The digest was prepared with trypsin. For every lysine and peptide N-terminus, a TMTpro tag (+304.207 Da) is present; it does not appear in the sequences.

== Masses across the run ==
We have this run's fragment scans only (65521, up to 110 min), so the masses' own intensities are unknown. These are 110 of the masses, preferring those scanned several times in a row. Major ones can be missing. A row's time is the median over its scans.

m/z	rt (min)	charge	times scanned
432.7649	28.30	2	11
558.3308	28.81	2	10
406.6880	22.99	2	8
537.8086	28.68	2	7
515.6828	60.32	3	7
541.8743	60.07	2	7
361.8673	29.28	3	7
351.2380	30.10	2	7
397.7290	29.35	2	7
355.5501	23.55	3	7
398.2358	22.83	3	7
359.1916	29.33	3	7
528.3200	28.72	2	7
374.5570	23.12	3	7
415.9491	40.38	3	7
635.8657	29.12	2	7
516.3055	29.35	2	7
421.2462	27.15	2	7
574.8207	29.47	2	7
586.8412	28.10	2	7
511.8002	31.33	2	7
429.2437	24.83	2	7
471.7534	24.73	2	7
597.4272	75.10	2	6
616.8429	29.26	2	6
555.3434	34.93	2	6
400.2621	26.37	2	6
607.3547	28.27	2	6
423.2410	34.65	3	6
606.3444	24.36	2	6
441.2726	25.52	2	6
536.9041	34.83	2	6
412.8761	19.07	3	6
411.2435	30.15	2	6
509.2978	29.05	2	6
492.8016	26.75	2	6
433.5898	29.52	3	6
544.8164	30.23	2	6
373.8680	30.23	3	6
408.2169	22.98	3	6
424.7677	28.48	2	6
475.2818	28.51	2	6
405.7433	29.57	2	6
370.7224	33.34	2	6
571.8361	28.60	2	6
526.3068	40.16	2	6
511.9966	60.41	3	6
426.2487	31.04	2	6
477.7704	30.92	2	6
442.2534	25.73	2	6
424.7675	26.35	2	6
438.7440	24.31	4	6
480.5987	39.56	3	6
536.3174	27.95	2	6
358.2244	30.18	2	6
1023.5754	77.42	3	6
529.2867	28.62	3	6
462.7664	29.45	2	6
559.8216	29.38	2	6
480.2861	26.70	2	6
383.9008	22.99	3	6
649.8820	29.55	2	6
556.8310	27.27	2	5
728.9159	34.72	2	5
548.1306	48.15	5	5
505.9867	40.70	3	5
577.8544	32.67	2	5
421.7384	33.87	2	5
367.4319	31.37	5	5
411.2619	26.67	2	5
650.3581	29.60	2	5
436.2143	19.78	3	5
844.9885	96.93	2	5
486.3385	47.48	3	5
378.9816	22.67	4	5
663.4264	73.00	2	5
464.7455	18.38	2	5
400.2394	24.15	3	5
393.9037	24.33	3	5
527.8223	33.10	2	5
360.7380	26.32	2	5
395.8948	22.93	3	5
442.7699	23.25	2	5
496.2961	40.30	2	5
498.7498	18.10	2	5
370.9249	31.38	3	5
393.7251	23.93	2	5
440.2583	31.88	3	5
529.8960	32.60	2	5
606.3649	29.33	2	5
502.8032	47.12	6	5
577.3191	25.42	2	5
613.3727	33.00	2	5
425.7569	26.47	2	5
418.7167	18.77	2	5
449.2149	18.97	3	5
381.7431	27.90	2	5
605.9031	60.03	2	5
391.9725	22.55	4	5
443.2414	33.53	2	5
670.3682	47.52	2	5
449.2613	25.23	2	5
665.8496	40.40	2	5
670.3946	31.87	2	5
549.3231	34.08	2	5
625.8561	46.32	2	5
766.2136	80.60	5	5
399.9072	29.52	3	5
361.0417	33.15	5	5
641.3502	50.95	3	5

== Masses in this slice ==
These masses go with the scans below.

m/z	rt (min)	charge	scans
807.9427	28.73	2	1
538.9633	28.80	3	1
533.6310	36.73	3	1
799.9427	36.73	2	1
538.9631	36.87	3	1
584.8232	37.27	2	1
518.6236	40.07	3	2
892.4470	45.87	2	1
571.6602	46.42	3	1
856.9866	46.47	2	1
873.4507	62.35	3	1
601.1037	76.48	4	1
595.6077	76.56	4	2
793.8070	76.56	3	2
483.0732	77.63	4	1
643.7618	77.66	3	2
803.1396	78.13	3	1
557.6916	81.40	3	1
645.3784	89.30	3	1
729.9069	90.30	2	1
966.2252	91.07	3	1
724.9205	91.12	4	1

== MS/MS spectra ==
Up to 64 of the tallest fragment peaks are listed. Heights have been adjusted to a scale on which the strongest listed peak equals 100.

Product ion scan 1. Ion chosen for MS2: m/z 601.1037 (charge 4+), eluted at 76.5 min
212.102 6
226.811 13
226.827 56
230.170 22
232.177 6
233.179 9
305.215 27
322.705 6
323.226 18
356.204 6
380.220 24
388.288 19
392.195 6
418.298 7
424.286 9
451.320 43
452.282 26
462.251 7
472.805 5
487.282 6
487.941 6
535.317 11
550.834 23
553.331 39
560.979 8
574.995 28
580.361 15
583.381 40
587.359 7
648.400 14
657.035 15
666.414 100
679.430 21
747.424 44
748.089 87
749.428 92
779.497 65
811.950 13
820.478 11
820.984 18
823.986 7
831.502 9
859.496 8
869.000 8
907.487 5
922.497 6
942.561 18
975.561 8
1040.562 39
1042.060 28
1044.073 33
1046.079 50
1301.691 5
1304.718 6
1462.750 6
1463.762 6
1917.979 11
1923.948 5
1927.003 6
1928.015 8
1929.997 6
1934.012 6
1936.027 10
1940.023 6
Sequence: FTLIYPNKDVEK and a sodium ion in place of a proton (+21.982 Da), position not fixed by the fragments
Certainty: probable
Ions assigned: {"666.41": "b3", "779.50": "b4", "451.32": "y1", "553.33": "b2", "305.22": "whole tag", "452.28": "b1", "679.43": "y3", "942.56": "b5", "580.36": "y2", "648.40": "b3-H2O", "811.95": "y8 2+", "535.32": "b2-H2O", "424.29": "a1", "975.56": "y11 2+", "859.50": "y9-H2O 2+", "487.28": "y7 3+"}

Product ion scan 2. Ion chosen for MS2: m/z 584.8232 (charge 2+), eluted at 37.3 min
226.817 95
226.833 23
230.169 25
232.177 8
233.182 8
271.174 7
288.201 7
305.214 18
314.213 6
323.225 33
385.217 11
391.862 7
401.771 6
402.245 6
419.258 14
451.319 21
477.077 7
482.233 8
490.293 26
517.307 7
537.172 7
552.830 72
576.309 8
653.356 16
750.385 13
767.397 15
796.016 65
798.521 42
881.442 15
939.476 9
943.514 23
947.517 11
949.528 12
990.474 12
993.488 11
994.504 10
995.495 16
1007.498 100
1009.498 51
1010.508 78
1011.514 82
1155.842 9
Sequence: NAYNNLR
Certainty: likely
Ions assigned: {"490.29": "b2", "305.21": "whole tag", "653.36": "b3", "767.40": "b4", "881.44": "b5", "419.26": "b1", "750.39": "y6", "385.22": "y3-NH3", "576.31": "p-NH3 2+", "271.17": "y2-NH3", "288.20": "y2", "402.25": "y3"}

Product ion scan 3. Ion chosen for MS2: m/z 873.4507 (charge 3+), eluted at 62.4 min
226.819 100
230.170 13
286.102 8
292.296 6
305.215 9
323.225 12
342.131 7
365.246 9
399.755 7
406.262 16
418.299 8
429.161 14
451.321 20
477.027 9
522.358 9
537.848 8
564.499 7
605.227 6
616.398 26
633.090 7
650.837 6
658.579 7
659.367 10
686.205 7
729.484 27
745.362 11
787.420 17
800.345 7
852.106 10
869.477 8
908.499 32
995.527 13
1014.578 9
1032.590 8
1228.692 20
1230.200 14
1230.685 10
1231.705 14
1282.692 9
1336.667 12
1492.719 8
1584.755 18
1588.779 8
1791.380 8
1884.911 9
Sequence: TPIISESYSPDESPSSDAK
Certainty: confident
Ions assigned: {"908.50": "y6", "729.48": "b4", "616.40": "b3", "451.32": "y1", "406.26": "b1", "429.16": "int SPDE", "995.53": "y7", "1336.67": "y10", "1014.58": "b7-H2O", "305.22": "whole tag", "1282.69": "b9", "522.36": "y2", "1032.59": "b7", "342.13": "int PDE"}

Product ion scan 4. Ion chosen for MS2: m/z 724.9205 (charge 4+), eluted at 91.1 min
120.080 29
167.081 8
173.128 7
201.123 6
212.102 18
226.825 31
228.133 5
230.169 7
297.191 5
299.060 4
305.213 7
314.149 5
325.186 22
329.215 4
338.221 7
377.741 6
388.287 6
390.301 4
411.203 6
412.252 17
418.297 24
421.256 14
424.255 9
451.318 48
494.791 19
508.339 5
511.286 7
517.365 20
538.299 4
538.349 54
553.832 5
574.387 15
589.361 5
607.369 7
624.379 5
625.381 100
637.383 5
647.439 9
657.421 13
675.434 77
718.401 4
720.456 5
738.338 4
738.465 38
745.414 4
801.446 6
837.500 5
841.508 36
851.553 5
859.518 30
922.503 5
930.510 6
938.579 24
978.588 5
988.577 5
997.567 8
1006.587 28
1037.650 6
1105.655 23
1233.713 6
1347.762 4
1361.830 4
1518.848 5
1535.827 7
Sequence: LVGTPSFVQNSTPNLVSILSSK
Certainty: confident
Ions assigned: {"625.38": "y3", "675.43": "b4", "538.35": "y2", "451.32": "y1", "738.47": "y4", "841.51": "b6-H2O", "859.52": "b6", "120.08": "imm. F", "1006.59": "b7", "418.30": "b1", "938.58": "y6", "1105.66": "b8", "325.19": "int PNL", "517.37": "b2", "212.10": "int PN", "574.39": "b3", "657.42": "b4-H2O", "424.26": "int PNLV", "647.44": "a4", "511.29": "int PNLVS", "305.21": "whole tag", "607.37": "y3-H2O", "1535.83": "b12", "173.13": "int SI-CO", "201.12": "int SI", "1233.71": "b9", "1037.65": "y7", "624.38": "y9-NH3 2+", "988.58": "b7-H2O", "851.55": "y5", "720.46": "y4-H2O", "978.59": "a7", "228.13": "int VQ", "1347.76": "b10", "390.30": "a1", "1361.83": "y10"}

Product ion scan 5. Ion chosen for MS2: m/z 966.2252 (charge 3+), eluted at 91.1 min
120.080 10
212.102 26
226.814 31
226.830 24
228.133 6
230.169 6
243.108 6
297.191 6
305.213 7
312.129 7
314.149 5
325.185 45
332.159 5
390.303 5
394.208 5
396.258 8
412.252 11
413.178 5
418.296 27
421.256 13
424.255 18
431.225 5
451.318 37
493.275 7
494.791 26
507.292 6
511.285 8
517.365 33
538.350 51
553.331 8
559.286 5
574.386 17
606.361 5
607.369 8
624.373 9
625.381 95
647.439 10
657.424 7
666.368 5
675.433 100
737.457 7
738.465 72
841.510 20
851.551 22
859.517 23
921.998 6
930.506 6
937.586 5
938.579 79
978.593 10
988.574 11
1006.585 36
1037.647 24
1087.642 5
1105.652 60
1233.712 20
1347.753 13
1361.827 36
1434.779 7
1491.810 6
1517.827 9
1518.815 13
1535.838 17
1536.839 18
Same neutral mass as scan 4, in a different charge state and at about the same time. Shared peaks include scan 4's y1, y2, y3, y4, y5, y6, y7 and y10.
Sequence: LVGTPSFVQNSTPNLVSILSSK
Certainty: confident
Ions assigned: {"675.43": "b4", "625.38": "y3", "938.58": "y6", "738.47": "y4", "1105.65": "b8", "538.35": "y2", "325.19": "int PNL", "451.32": "y1", "1006.59": "b7", "1361.83": "y10", "517.37": "b2", "418.30": "b1", "212.10": "int PN", "1037.65": "y7", "859.52": "b6", "851.55": "y5", "841.51": "b6-H2O", "1233.71": "b9", "1536.84": "b12 iso1", "424.26": "int PNLV", "574.39": "b3", "1535.84": "b12", "1518.82": "b12-NH3", "1347.75": "b10", "988.57": "b7-H2O", "978.59": "a7", "120.08": "imm. F", "647.44": "a4", "1517.83": "b12-H2O", "624.37": "y9-NH3 2+", "607.37": "y3-H2O", "511.29": "int PNLVS", "305.21": "whole tag", "657.42": "b4-H2O", "1434.78": "b11", "243.11": "int QN", "228.13": "int VQ", "314.15": "int PSF-H2O", "559.29": "int PSFVQ", "332.16": "int PSF", "431.23": "int PSFV", "1087.64": "b8-H2O", "390.30": "a1"}

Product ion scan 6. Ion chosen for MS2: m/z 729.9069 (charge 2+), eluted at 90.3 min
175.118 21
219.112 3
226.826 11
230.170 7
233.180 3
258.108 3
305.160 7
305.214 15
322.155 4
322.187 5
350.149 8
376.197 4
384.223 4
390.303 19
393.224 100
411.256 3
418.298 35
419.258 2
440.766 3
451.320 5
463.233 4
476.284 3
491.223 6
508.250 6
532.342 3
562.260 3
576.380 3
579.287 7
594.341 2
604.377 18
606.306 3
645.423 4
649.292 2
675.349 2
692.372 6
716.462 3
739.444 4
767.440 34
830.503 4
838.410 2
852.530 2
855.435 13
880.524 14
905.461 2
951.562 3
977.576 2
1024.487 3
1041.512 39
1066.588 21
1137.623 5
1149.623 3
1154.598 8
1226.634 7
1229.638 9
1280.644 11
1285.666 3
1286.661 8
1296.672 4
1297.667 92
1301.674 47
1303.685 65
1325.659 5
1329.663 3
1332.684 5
Sequence: IWYIADAFR
Certainty: confident
Ions assigned: {"393.22": "y3", "1041.51": "y8", "418.30": "b1", "767.44": "b3", "1066.59": "b6", "175.12": "y1", "390.30": "a1", "604.38": "b2", "305.21": "whole tag", "880.52": "b4", "855.44": "y7", "350.15": "int WY", "579.29": "y5", "305.16": "y2-NH3", "508.25": "y4", "692.37": "y6", "491.22": "y4-NH3", "322.19": "y2", "1137.62": "b7", "376.20": "y3-NH3", "739.44": "a3", "463.23": "int WYI", "322.16": "int WY-CO", "219.11": "int AF", "562.26": "y5-NH3", "576.38": "a2", "1024.49": "y8-NH3", "258.11": "int ADA", "951.56": "b5", "838.41": "y7-NH3", "852.53": "a4", "675.35": "y6-NH3"}

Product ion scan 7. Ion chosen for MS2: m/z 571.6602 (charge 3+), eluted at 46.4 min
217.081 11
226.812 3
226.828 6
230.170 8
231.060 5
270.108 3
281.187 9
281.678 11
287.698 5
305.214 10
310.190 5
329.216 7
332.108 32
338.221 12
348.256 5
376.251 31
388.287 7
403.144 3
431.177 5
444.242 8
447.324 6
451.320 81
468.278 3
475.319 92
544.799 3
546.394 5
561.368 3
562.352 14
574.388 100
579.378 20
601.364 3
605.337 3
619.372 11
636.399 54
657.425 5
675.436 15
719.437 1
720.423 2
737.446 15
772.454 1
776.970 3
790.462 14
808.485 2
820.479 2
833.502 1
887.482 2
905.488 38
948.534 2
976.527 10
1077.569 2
Sequence: AVVTDDATGQK
Certainty: confident
Ions assigned: {"574.39": "b3", "475.32": "b2", "451.32": "y1", "636.40": "y3", "905.49": "b6", "332.11": "int TDD", "376.25": "b1", "579.38": "y2", "737.45": "y4", "675.44": "b4", "562.35": "y2-NH3", "790.46": "b5", "217.08": "int TD", "619.37": "y3-NH3", "281.68": "y2-NH3 2+", "976.53": "b7", "305.21": "whole tag", "447.32": "a2", "310.19": "y3-NH3 2+", "431.18": "int VTDD", "231.06": "int DD", "657.43": "b4-H2O", "546.39": "a3", "348.26": "a1", "561.37": "y2-H2O", "403.14": "int TDDA", "808.49": "y5", "720.42": "y4-NH3", "948.53": "a7", "887.48": "b6-H2O", "1077.57": "b8", "719.44": "y4-H2O", "772.45": "b5-H2O"}

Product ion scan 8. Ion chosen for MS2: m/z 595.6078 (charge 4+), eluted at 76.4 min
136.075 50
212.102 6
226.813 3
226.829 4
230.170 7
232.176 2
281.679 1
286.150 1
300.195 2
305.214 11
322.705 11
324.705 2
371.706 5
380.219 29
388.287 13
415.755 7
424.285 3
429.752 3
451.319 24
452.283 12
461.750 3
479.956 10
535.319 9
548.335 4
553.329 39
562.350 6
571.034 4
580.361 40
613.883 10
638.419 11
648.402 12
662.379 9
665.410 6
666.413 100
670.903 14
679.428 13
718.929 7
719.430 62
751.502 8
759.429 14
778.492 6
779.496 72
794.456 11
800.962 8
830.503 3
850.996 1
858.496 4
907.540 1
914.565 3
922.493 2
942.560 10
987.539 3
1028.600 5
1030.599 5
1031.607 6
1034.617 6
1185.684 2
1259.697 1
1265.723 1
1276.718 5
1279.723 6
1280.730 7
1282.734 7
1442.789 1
Compared with scan 1, this peptide measures about 21.98 Da lighter. The peaks in common include scan 1's b1, b2, b3, b4, b5, y1, y2 and y3. Moved by the same mass, divided by the ion's charge: scan 1's y7 3+ to 479.96, y8 2+ to 800.96.
Sequence: FTLIYPNKDVEK
Certainty: confident
Ions assigned: {"666.41": "b3", "779.50": "b4", "719.43": "y7 2+", "136.08": "imm. Y", "580.36": "y2", "553.33": "b2", "451.32": "y1", "759.43": "int PNKD", "670.90": "y6 2+", "679.43": "y3", "452.28": "b1", "648.40": "b3-H2O", "305.21": "whole tag", "638.42": "a3", "794.46": "y4", "942.56": "b5", "479.96": "y7 3+", "613.88": "y5 2+", "535.32": "b2-H2O", "662.38": "int NKD", "751.50": "a4", "800.96": "y8 2+", "212.10": "int PN", "562.35": "y2-H2O", "548.34": "int KD", "858.50": "int PNKDV", "987.54": "int PNKDVE", "424.29": "a1", "914.57": "a5", "281.68": "y2-H2O 2+", "851.00": "b9 2+"}

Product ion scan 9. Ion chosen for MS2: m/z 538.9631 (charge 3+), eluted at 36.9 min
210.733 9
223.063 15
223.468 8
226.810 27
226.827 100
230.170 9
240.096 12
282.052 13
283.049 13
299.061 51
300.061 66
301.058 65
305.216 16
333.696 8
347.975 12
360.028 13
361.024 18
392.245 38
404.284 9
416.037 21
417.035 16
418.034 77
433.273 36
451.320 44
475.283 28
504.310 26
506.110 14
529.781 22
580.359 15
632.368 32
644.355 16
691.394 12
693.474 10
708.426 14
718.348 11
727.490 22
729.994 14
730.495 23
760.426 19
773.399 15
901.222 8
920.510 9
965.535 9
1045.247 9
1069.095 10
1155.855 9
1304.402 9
Sequence: QAQQM(+15.99)QEK
Certainty: confident
Ions assigned: {"451.32": "y1", "433.27": "b1", "632.37": "b3", "504.31": "b2", "760.43": "b4", "305.22": "whole tag", "580.36": "y2", "708.43": "y3", "691.39": "y3-NH3"}

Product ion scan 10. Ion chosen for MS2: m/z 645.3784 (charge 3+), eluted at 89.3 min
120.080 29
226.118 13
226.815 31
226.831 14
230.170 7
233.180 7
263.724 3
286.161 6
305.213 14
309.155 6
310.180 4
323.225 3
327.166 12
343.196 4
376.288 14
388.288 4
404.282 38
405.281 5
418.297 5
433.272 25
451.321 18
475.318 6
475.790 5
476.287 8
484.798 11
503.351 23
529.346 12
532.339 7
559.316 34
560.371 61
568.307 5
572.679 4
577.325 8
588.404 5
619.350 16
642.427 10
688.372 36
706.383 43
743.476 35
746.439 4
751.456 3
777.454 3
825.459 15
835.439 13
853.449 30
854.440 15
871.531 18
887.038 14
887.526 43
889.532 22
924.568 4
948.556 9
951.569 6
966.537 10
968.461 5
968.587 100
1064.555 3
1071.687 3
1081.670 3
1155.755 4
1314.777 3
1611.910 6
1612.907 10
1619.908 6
Sequence: QWSFLPQTIQIIR
Certainty: confident
Ions assigned: {"968.59": "y8", "706.38": "b3", "688.37": "b3-H2O", "743.48": "y6", "853.45": "b4", "120.08": "imm. F", "433.27": "b1", "871.53": "y7", "619.35": "b2", "825.46": "a4", "305.21": "whole tag", "835.44": "b4-H2O", "226.12": "int PQ", "529.35": "y4", "327.17": "int PQT", "484.80": "y8 2+", "642.43": "y5", "966.54": "b5", "476.29": "y8-NH3 2+", "532.34": "y9-H2O 2+", "309.16": "int PQT-H2O", "568.31": "int PQTIQ", "475.79": "y8-H2O 2+", "405.28": "a1", "343.20": "int QTI", "1081.67": "y9"}

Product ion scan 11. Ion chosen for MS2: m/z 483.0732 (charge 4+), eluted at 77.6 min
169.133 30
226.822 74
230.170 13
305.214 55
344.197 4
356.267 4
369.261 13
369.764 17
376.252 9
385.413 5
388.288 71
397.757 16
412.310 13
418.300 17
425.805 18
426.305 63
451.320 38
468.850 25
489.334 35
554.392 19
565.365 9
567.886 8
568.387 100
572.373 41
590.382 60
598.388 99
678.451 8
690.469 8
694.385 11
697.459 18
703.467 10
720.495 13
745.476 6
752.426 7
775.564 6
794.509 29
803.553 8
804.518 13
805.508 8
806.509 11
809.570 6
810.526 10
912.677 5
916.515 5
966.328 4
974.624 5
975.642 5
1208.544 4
Sequence: LATLKPVFK
Certainty: confident
Ions assigned: {"568.39": "b5 2+", "598.39": "y2", "590.38": "b3", "305.21": "whole tag", "572.37": "b3-H2O", "451.32": "y1", "489.33": "b2", "794.51": "y4", "697.46": "y3", "418.30": "b1", "397.76": "y4 2+", "703.47": "b4", "344.20": "int PVF"}

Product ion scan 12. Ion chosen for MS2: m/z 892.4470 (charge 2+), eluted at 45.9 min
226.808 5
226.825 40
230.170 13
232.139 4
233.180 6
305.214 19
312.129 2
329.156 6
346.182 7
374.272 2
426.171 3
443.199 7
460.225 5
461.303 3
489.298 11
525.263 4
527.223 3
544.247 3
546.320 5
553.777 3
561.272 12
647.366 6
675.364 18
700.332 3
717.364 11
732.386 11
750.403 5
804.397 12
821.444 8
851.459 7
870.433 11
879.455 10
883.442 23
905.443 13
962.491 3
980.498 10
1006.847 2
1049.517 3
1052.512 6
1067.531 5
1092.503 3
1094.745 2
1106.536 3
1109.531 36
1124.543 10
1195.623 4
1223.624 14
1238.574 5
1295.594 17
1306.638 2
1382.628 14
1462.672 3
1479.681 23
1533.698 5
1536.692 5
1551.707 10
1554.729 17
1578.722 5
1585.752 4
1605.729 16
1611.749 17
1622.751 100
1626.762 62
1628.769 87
Sequence: PSGEGFTSGVTNNGR
Certainty: confident
Ions assigned: {"1109.53": "y11", "883.44": "p-H2O 2+", "305.21": "whole tag", "675.36": "b4", "1295.59": "y13", "1382.63": "y14", "1223.62": "b10", "905.44": "y9", "561.27": "y5", "804.40": "y8", "489.30": "b2", "732.39": "b5", "717.36": "y7", "879.46": "b6", "980.50": "b7", "1124.54": "b9", "851.46": "a6", "443.20": "y4-NH3", "346.18": "y3", "1052.51": "y10", "647.37": "a4", "329.16": "y3-NH3", "1238.57": "y12", "1067.53": "b8", "546.32": "b3", "460.23": "y4", "1195.62": "a10", "232.14": "y2", "962.49": "b7-H2O", "1049.52": "b8-H2O", "461.30": "a2", "1092.50": "y11-NH3", "700.33": "y7-NH3", "1106.54": "b9-H2O", "544.25": "y5-NH3", "374.27": "a1"}

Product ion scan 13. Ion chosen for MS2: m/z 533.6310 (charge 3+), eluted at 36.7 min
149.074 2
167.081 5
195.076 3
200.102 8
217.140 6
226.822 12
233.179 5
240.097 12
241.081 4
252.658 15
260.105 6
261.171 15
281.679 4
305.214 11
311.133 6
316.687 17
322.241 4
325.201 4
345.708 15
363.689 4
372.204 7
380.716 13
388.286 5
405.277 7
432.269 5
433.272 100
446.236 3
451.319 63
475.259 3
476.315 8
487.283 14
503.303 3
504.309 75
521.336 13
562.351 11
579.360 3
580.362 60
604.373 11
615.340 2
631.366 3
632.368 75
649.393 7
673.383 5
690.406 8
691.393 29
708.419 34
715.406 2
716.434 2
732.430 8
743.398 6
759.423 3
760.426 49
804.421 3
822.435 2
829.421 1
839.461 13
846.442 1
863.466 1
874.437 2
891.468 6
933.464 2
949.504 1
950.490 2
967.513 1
Against scan 9, this peptide measures about 16.00 Da lighter. The peaks in common include scan 9's b1, b2, b3, b4, y1, y2 and y3.
Sequence: QAQQMQEK
Certainty: confident
Ions assigned: {"433.27": "b1", "632.37": "b3", "504.31": "b2", "451.32": "y1", "580.36": "y2", "760.43": "b4", "708.42": "y3", "691.39": "y3-NH3", "345.71": "y3-H2O 2+", "487.28": "b2-NH3", "839.46": "y4", "562.35": "y2-H2O", "604.37": "a3", "305.21": "whole tag", "476.32": "a2", "690.41": "y3-H2O", "732.43": "a4", "200.10": "int AQ", "405.28": "a1", "260.11": "int QM", "891.47": "b5", "743.40": "b4-NH3", "281.68": "y2-H2O 2+", "475.26": "y5-H2O 2+", "874.44": "b5-NH3", "950.49": "y5-NH3", "822.44": "y4-NH3", "615.34": "b3-NH3", "863.47": "a5", "967.51": "y5", "949.50": "y5-H2O"}

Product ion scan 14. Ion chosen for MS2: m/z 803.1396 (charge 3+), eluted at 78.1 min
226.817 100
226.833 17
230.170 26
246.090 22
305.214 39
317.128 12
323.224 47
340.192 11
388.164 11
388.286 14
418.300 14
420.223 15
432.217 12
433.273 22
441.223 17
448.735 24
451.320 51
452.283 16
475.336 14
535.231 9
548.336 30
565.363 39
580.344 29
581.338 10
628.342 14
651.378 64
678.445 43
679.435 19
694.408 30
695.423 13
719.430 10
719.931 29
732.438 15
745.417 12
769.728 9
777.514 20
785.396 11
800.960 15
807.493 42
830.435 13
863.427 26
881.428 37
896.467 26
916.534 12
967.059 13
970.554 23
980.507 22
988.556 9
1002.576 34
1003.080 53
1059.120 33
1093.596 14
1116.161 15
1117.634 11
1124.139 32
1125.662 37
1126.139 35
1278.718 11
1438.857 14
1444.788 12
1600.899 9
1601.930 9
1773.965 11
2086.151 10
Sequence: FT(+27.99)LIYPNKDVEK
Certainty: possible
Ions assigned: {"451.32": "y1", "807.49": "b4", "305.21": "whole tag", "694.41": "b3", "970.55": "b5", "679.44": "y3", "452.28": "b1", "800.96": "y8 2+", "719.43": "y7 2+"}

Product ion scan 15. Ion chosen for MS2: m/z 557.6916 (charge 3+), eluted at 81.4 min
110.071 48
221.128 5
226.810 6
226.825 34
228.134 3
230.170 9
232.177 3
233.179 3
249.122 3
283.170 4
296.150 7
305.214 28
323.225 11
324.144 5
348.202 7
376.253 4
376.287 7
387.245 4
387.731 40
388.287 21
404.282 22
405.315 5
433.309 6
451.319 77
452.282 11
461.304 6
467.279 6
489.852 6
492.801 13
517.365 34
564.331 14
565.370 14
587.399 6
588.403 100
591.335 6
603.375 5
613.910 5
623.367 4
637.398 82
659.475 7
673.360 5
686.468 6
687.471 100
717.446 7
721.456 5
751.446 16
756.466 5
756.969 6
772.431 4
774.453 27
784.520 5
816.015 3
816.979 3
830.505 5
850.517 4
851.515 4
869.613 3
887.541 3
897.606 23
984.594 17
Sequence: VLAVPLHWK
Certainty: confident
Ions assigned: {"588.40": "b3", "687.47": "b4", "637.40": "y2", "451.32": "y1", "110.07": "imm. H", "387.73": "y3 2+", "517.37": "b2", "305.21": "whole tag", "774.45": "y3", "897.61": "b6", "404.28": "b1", "984.59": "y5", "492.80": "y5 2+", "296.15": "int HW-CO", "348.20": "int PLH", "376.29": "a1", "659.48": "a4", "433.31": "y1-H2O", "324.14": "int HW", "784.52": "b5", "887.54": "y4", "869.61": "a6"}

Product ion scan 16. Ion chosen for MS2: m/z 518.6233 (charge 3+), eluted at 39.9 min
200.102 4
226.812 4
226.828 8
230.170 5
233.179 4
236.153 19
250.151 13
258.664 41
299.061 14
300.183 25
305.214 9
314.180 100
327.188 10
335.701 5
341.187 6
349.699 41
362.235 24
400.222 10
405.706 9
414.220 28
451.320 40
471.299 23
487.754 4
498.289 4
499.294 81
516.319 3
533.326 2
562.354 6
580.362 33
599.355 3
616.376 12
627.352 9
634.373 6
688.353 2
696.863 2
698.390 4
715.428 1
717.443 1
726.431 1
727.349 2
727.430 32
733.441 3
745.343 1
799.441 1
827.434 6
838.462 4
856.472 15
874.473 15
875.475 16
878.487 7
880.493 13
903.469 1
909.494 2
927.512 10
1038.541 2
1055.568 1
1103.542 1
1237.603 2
Sequence: GHQAEFEK
Certainty: confident
Ions assigned: {"314.18": "b3 2+", "499.29": "b2", "349.70": "b4 2+", "451.32": "y1", "580.36": "y2", "727.43": "y3", "414.22": "b5 2+", "362.24": "b1", "471.30": "a2", "856.47": "y4", "250.15": "b2 2+", "927.51": "y5", "405.71": "b5-NH3 2+", "305.21": "whole tag", "627.35": "b3", "827.43": "b5", "341.19": "b4-NH3 2+", "562.35": "y2-H2O", "838.46": "y4-H2O", "200.10": "int QA", "698.39": "b4", "487.75": "b6 2+", "599.36": "a3", "1038.54": "y6-NH3", "909.49": "y5-H2O", "1103.54": "b7", "1055.57": "y6", "799.44": "a5"}

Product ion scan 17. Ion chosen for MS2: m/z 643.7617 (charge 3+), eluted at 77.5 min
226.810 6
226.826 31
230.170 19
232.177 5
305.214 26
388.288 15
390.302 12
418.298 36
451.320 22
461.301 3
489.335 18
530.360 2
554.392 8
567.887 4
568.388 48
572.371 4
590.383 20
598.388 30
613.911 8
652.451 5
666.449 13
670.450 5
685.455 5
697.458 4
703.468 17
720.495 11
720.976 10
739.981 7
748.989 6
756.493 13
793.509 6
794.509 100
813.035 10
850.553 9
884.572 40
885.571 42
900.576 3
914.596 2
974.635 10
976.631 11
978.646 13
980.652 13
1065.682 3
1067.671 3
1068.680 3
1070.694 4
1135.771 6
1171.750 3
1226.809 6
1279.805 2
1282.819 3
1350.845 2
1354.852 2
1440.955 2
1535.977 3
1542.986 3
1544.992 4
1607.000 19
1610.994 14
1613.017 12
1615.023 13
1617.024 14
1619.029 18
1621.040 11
The same neutral mass as scan 11, at another charge and at about the same time. Recurring here: scan 11's b2, b3, b4, b5 2+, y1, y2, y3 and y4.
Sequence: LATLKPVFK
Certainty: confident
Ions assigned: {"794.51": "y4", "568.39": "b5 2+", "418.30": "b1", "598.39": "y2", "305.21": "whole tag", "451.32": "y1", "590.38": "b3", "489.34": "b2", "703.47": "b4", "666.45": "b7 2+", "756.49": "y8 2+", "390.30": "a1", "720.98": "y7 2+", "613.91": "y5 2+", "739.98": "b8 2+", "1135.77": "b5", "1226.81": "y5", "670.45": "y6 2+", "685.46": "b4-H2O", "697.46": "y3", "572.37": "b3-H2O", "530.36": "int KP", "1440.96": "y7"}

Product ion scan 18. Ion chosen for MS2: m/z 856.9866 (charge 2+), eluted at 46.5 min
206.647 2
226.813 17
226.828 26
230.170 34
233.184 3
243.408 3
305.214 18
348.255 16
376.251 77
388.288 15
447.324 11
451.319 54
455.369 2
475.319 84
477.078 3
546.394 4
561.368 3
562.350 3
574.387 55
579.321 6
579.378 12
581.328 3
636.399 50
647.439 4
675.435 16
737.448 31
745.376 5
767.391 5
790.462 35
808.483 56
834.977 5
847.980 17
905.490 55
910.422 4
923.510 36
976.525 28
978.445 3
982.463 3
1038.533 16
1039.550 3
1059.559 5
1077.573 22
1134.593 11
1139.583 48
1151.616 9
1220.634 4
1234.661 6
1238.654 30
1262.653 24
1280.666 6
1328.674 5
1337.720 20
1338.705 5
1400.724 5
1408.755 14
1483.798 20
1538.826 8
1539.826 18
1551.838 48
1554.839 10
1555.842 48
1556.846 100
Same neutral mass as scan 7, at another charge and at about the same time. Shared peaks include scan 7's b6, b7, b8, y1, y2, y3, y4 and y5.
Sequence: AVVTDDATGQK
Certainty: confident
Ions assigned: {"475.32": "b2", "376.25": "b1", "808.48": "y5", "574.39": "b3", "905.49": "b6", "451.32": "y1", "636.40": "y3", "1139.58": "y8", "923.51": "y6", "790.46": "b5", "737.45": "y4", "1238.65": "y9", "976.53": "b7", "1262.65": "b10", "1077.57": "b8", "1337.72": "y10", "305.21": "whole tag", "847.98": "p-H2O 2+", "1038.53": "y7", "675.44": "b4", "348.26": "a1", "579.38": "y2", "447.32": "a2", "1134.59": "b9", "1234.66": "a10", "1059.56": "b8-H2O", "546.39": "a3", "647.44": "a4", "1220.63": "y9-H2O", "562.35": "y2-NH3", "561.37": "y2-H2O"}

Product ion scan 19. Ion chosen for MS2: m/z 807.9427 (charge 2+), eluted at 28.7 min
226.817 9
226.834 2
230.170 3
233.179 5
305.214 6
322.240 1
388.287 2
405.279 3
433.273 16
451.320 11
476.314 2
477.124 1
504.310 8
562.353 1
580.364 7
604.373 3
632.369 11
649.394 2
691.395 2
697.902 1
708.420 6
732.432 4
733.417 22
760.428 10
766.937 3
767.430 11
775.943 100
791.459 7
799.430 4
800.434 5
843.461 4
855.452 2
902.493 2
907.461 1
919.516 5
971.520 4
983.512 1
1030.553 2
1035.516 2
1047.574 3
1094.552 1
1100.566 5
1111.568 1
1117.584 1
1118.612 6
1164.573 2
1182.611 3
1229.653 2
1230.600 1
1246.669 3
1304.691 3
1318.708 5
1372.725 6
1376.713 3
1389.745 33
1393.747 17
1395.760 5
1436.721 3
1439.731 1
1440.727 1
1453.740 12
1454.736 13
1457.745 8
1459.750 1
Same neutral mass as scan 9, in a different charge state, but 8 min earlier. The peaks in common include that scan's b1, b2, b3, b4, y1, y2 and y3.
Sequence: QAQQM(+15.99)QEK
Certainty: confident
Ions assigned: {"775.94": "p-CH4SO 2+", "433.27": "b1", "632.37": "b3", "451.32": "y1", "760.43": "b4", "504.31": "b2", "791.46": "y4-CH4SO", "580.36": "y2", "1118.61": "y7-CH4SO", "305.21": "whole tag", "708.42": "y3", "1100.57": "b7-CH4SO", "919.52": "y5-CH4SO", "799.43": "p-NH3 2+", "971.52": "b6-CH4SO", "732.43": "a4", "843.46": "b5-CH4SO", "1182.61": "y7", "1047.57": "y6-CH4SO", "405.28": "a1", "604.37": "a3", "1164.57": "b7", "691.40": "y3-NH3", "855.45": "y4", "1035.52": "b6", "476.31": "a2", "1094.55": "y6-NH3", "1111.57": "y6", "907.46": "b5", "983.51": "y5", "562.35": "y2-H2O"}

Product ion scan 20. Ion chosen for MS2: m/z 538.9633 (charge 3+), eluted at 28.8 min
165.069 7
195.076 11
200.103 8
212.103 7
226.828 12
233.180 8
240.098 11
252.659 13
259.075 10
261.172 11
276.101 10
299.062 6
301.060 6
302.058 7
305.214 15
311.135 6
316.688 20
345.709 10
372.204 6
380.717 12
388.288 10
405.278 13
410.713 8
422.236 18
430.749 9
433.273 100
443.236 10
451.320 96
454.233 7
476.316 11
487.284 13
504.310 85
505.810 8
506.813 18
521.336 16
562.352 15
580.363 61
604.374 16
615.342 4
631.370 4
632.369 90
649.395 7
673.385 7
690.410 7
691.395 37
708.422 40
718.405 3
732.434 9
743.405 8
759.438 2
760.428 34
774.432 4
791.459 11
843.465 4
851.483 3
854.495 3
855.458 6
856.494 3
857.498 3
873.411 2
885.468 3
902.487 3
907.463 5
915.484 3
Same precursor as scan 9, but 8 min earlier. Shared peaks include scan 9's b1, b2, b3, b4, y1, y2 and y3.
Sequence: QAQQM(+15.99)QEK
Certainty: confident
Ions assigned: {"433.27": "b1", "451.32": "y1", "632.37": "b3", "504.31": "b2", "580.36": "y2", "708.42": "y3", "691.40": "y3-NH3", "760.43": "b4", "604.37": "a3", "305.21": "whole tag", "562.35": "y2-H2O", "487.28": "b2-NH3", "405.28": "a1", "476.32": "a2", "791.46": "y4-CH4SO", "276.10": "int QM(+15.99)", "345.71": "y3-H2O 2+", "732.43": "a4", "200.10": "int AQ", "743.41": "b4-NH3", "690.41": "y3-H2O", "855.46": "y4", "907.46": "b5", "843.47": "b5-CH4SO", "615.34": "b3-NH3"}

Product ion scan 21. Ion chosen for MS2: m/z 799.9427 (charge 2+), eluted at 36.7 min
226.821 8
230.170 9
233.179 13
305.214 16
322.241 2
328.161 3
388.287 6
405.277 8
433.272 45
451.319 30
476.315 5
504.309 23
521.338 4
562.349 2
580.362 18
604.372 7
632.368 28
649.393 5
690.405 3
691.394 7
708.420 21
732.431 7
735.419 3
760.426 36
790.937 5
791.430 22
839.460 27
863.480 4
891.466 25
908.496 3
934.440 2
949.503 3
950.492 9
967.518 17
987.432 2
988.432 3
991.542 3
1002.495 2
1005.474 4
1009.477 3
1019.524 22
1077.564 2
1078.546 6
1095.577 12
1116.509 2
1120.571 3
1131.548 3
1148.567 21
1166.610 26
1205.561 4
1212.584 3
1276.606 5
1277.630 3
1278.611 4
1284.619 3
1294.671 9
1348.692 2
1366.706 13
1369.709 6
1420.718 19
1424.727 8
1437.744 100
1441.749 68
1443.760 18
The same neutral mass as scan 13, at another charge and at about the same time. Shared peaks include scan 13's b3, b4, b5, y1, y2, y3, y4 and y5.
Sequence: QAQQMQEK
Certainty: confident
Ions assigned: {"433.27": "b1", "760.43": "b4", "451.32": "y1", "632.37": "b3", "839.46": "y4", "1166.61": "y7", "891.47": "b5", "504.31": "b2", "1019.52": "b6", "791.43": "p-NH3 2+", "1148.57": "b7", "708.42": "y3", "580.36": "y2", "967.52": "y5", "305.21": "whole tag", "1095.58": "y6", "950.49": "y5-NH3", "405.28": "a1", "604.37": "a3", "732.43": "a4", "691.39": "y3-NH3", "1078.55": "y6-NH3", "476.32": "a2", "790.94": "p-H2O 2+", "1120.57": "a7", "949.50": "y5-H2O", "690.41": "y3-H2O", "1131.55": "b7-NH3", "328.16": "int AQQ", "1077.56": "y6-H2O", "1002.50": "b6-NH3", "562.35": "y2-H2O"}

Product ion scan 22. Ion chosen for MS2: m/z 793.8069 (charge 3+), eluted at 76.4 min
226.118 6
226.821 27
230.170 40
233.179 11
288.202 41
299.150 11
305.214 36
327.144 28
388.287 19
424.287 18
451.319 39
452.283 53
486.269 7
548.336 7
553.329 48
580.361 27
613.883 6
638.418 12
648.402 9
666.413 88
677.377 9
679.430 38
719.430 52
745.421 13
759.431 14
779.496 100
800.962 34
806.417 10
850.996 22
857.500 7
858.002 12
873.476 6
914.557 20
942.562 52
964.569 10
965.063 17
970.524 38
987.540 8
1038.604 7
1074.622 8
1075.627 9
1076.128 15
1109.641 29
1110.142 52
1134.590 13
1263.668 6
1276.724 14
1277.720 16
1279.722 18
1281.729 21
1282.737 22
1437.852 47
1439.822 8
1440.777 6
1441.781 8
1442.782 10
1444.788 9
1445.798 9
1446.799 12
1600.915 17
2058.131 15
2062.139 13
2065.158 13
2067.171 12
The same neutral mass as scan 8, in a different charge state and at about the same time. Shared peaks include scan 8's b5, b9 2+, y1, y2, y3, y5 2+, y7 2+ and y8 2+.
Sequence: FTLIYPNKDVEK
Certainty: confident
Ions assigned: {"779.50": "b4", "666.41": "b3", "452.28": "b1", "942.56": "b5", "719.43": "y7 2+", "553.33": "b2", "1437.85": "y7", "451.32": "y1", "679.43": "y3", "305.21": "whole tag", "800.96": "y8 2+", "580.36": "y2", "851.00": "b9 2+", "424.29": "a1", "1600.92": "y8", "965.06": "y11 2+ iso1", "759.43": "int PNKD", "638.42": "a3", "858.00": "y9 2+ iso1", "964.57": "y11 2+", "648.40": "b3-H2O", "987.54": "int PNKDVE", "857.50": "y9 2+", "548.34": "int KD", "613.88": "y5 2+"}

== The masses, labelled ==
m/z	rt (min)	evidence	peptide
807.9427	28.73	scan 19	QAQQM(+15.99)QEK
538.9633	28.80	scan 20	QAQQM(+15.99)QEK
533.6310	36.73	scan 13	QAQQMQEK
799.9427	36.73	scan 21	QAQQMQEK
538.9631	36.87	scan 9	QAQQM(+15.99)QEK
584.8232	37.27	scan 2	NAYNNLR (uncertain)
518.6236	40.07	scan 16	GHQAEFEK
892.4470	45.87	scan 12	PSGEGFTSGVTNNGR
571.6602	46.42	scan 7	AVVTDDATGQK
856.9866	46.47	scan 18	AVVTDDATGQK
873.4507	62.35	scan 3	TPIISESYSPDESPSSDAK
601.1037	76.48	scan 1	FTLIYPNKDVEK, carrying a sodium ion in place of a proton (+21.982 Da) at an undetermined site
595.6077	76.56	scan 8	FTLIYPNKDVEK
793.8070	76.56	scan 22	FTLIYPNKDVEK
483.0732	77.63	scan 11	LATLKPVFK
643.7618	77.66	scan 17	LATLKPVFK
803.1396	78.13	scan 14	FT(+27.99)LIYPNKDVEK (only a guess)
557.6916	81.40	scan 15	VLAVPLHWK
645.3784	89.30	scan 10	QWSFLPQTIQIIR
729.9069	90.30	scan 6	IWYIADAFR
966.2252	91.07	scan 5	LVGTPSFVQNSTPNLVSILSSK
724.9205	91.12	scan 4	LVGTPSFVQNSTPNLVSILSSK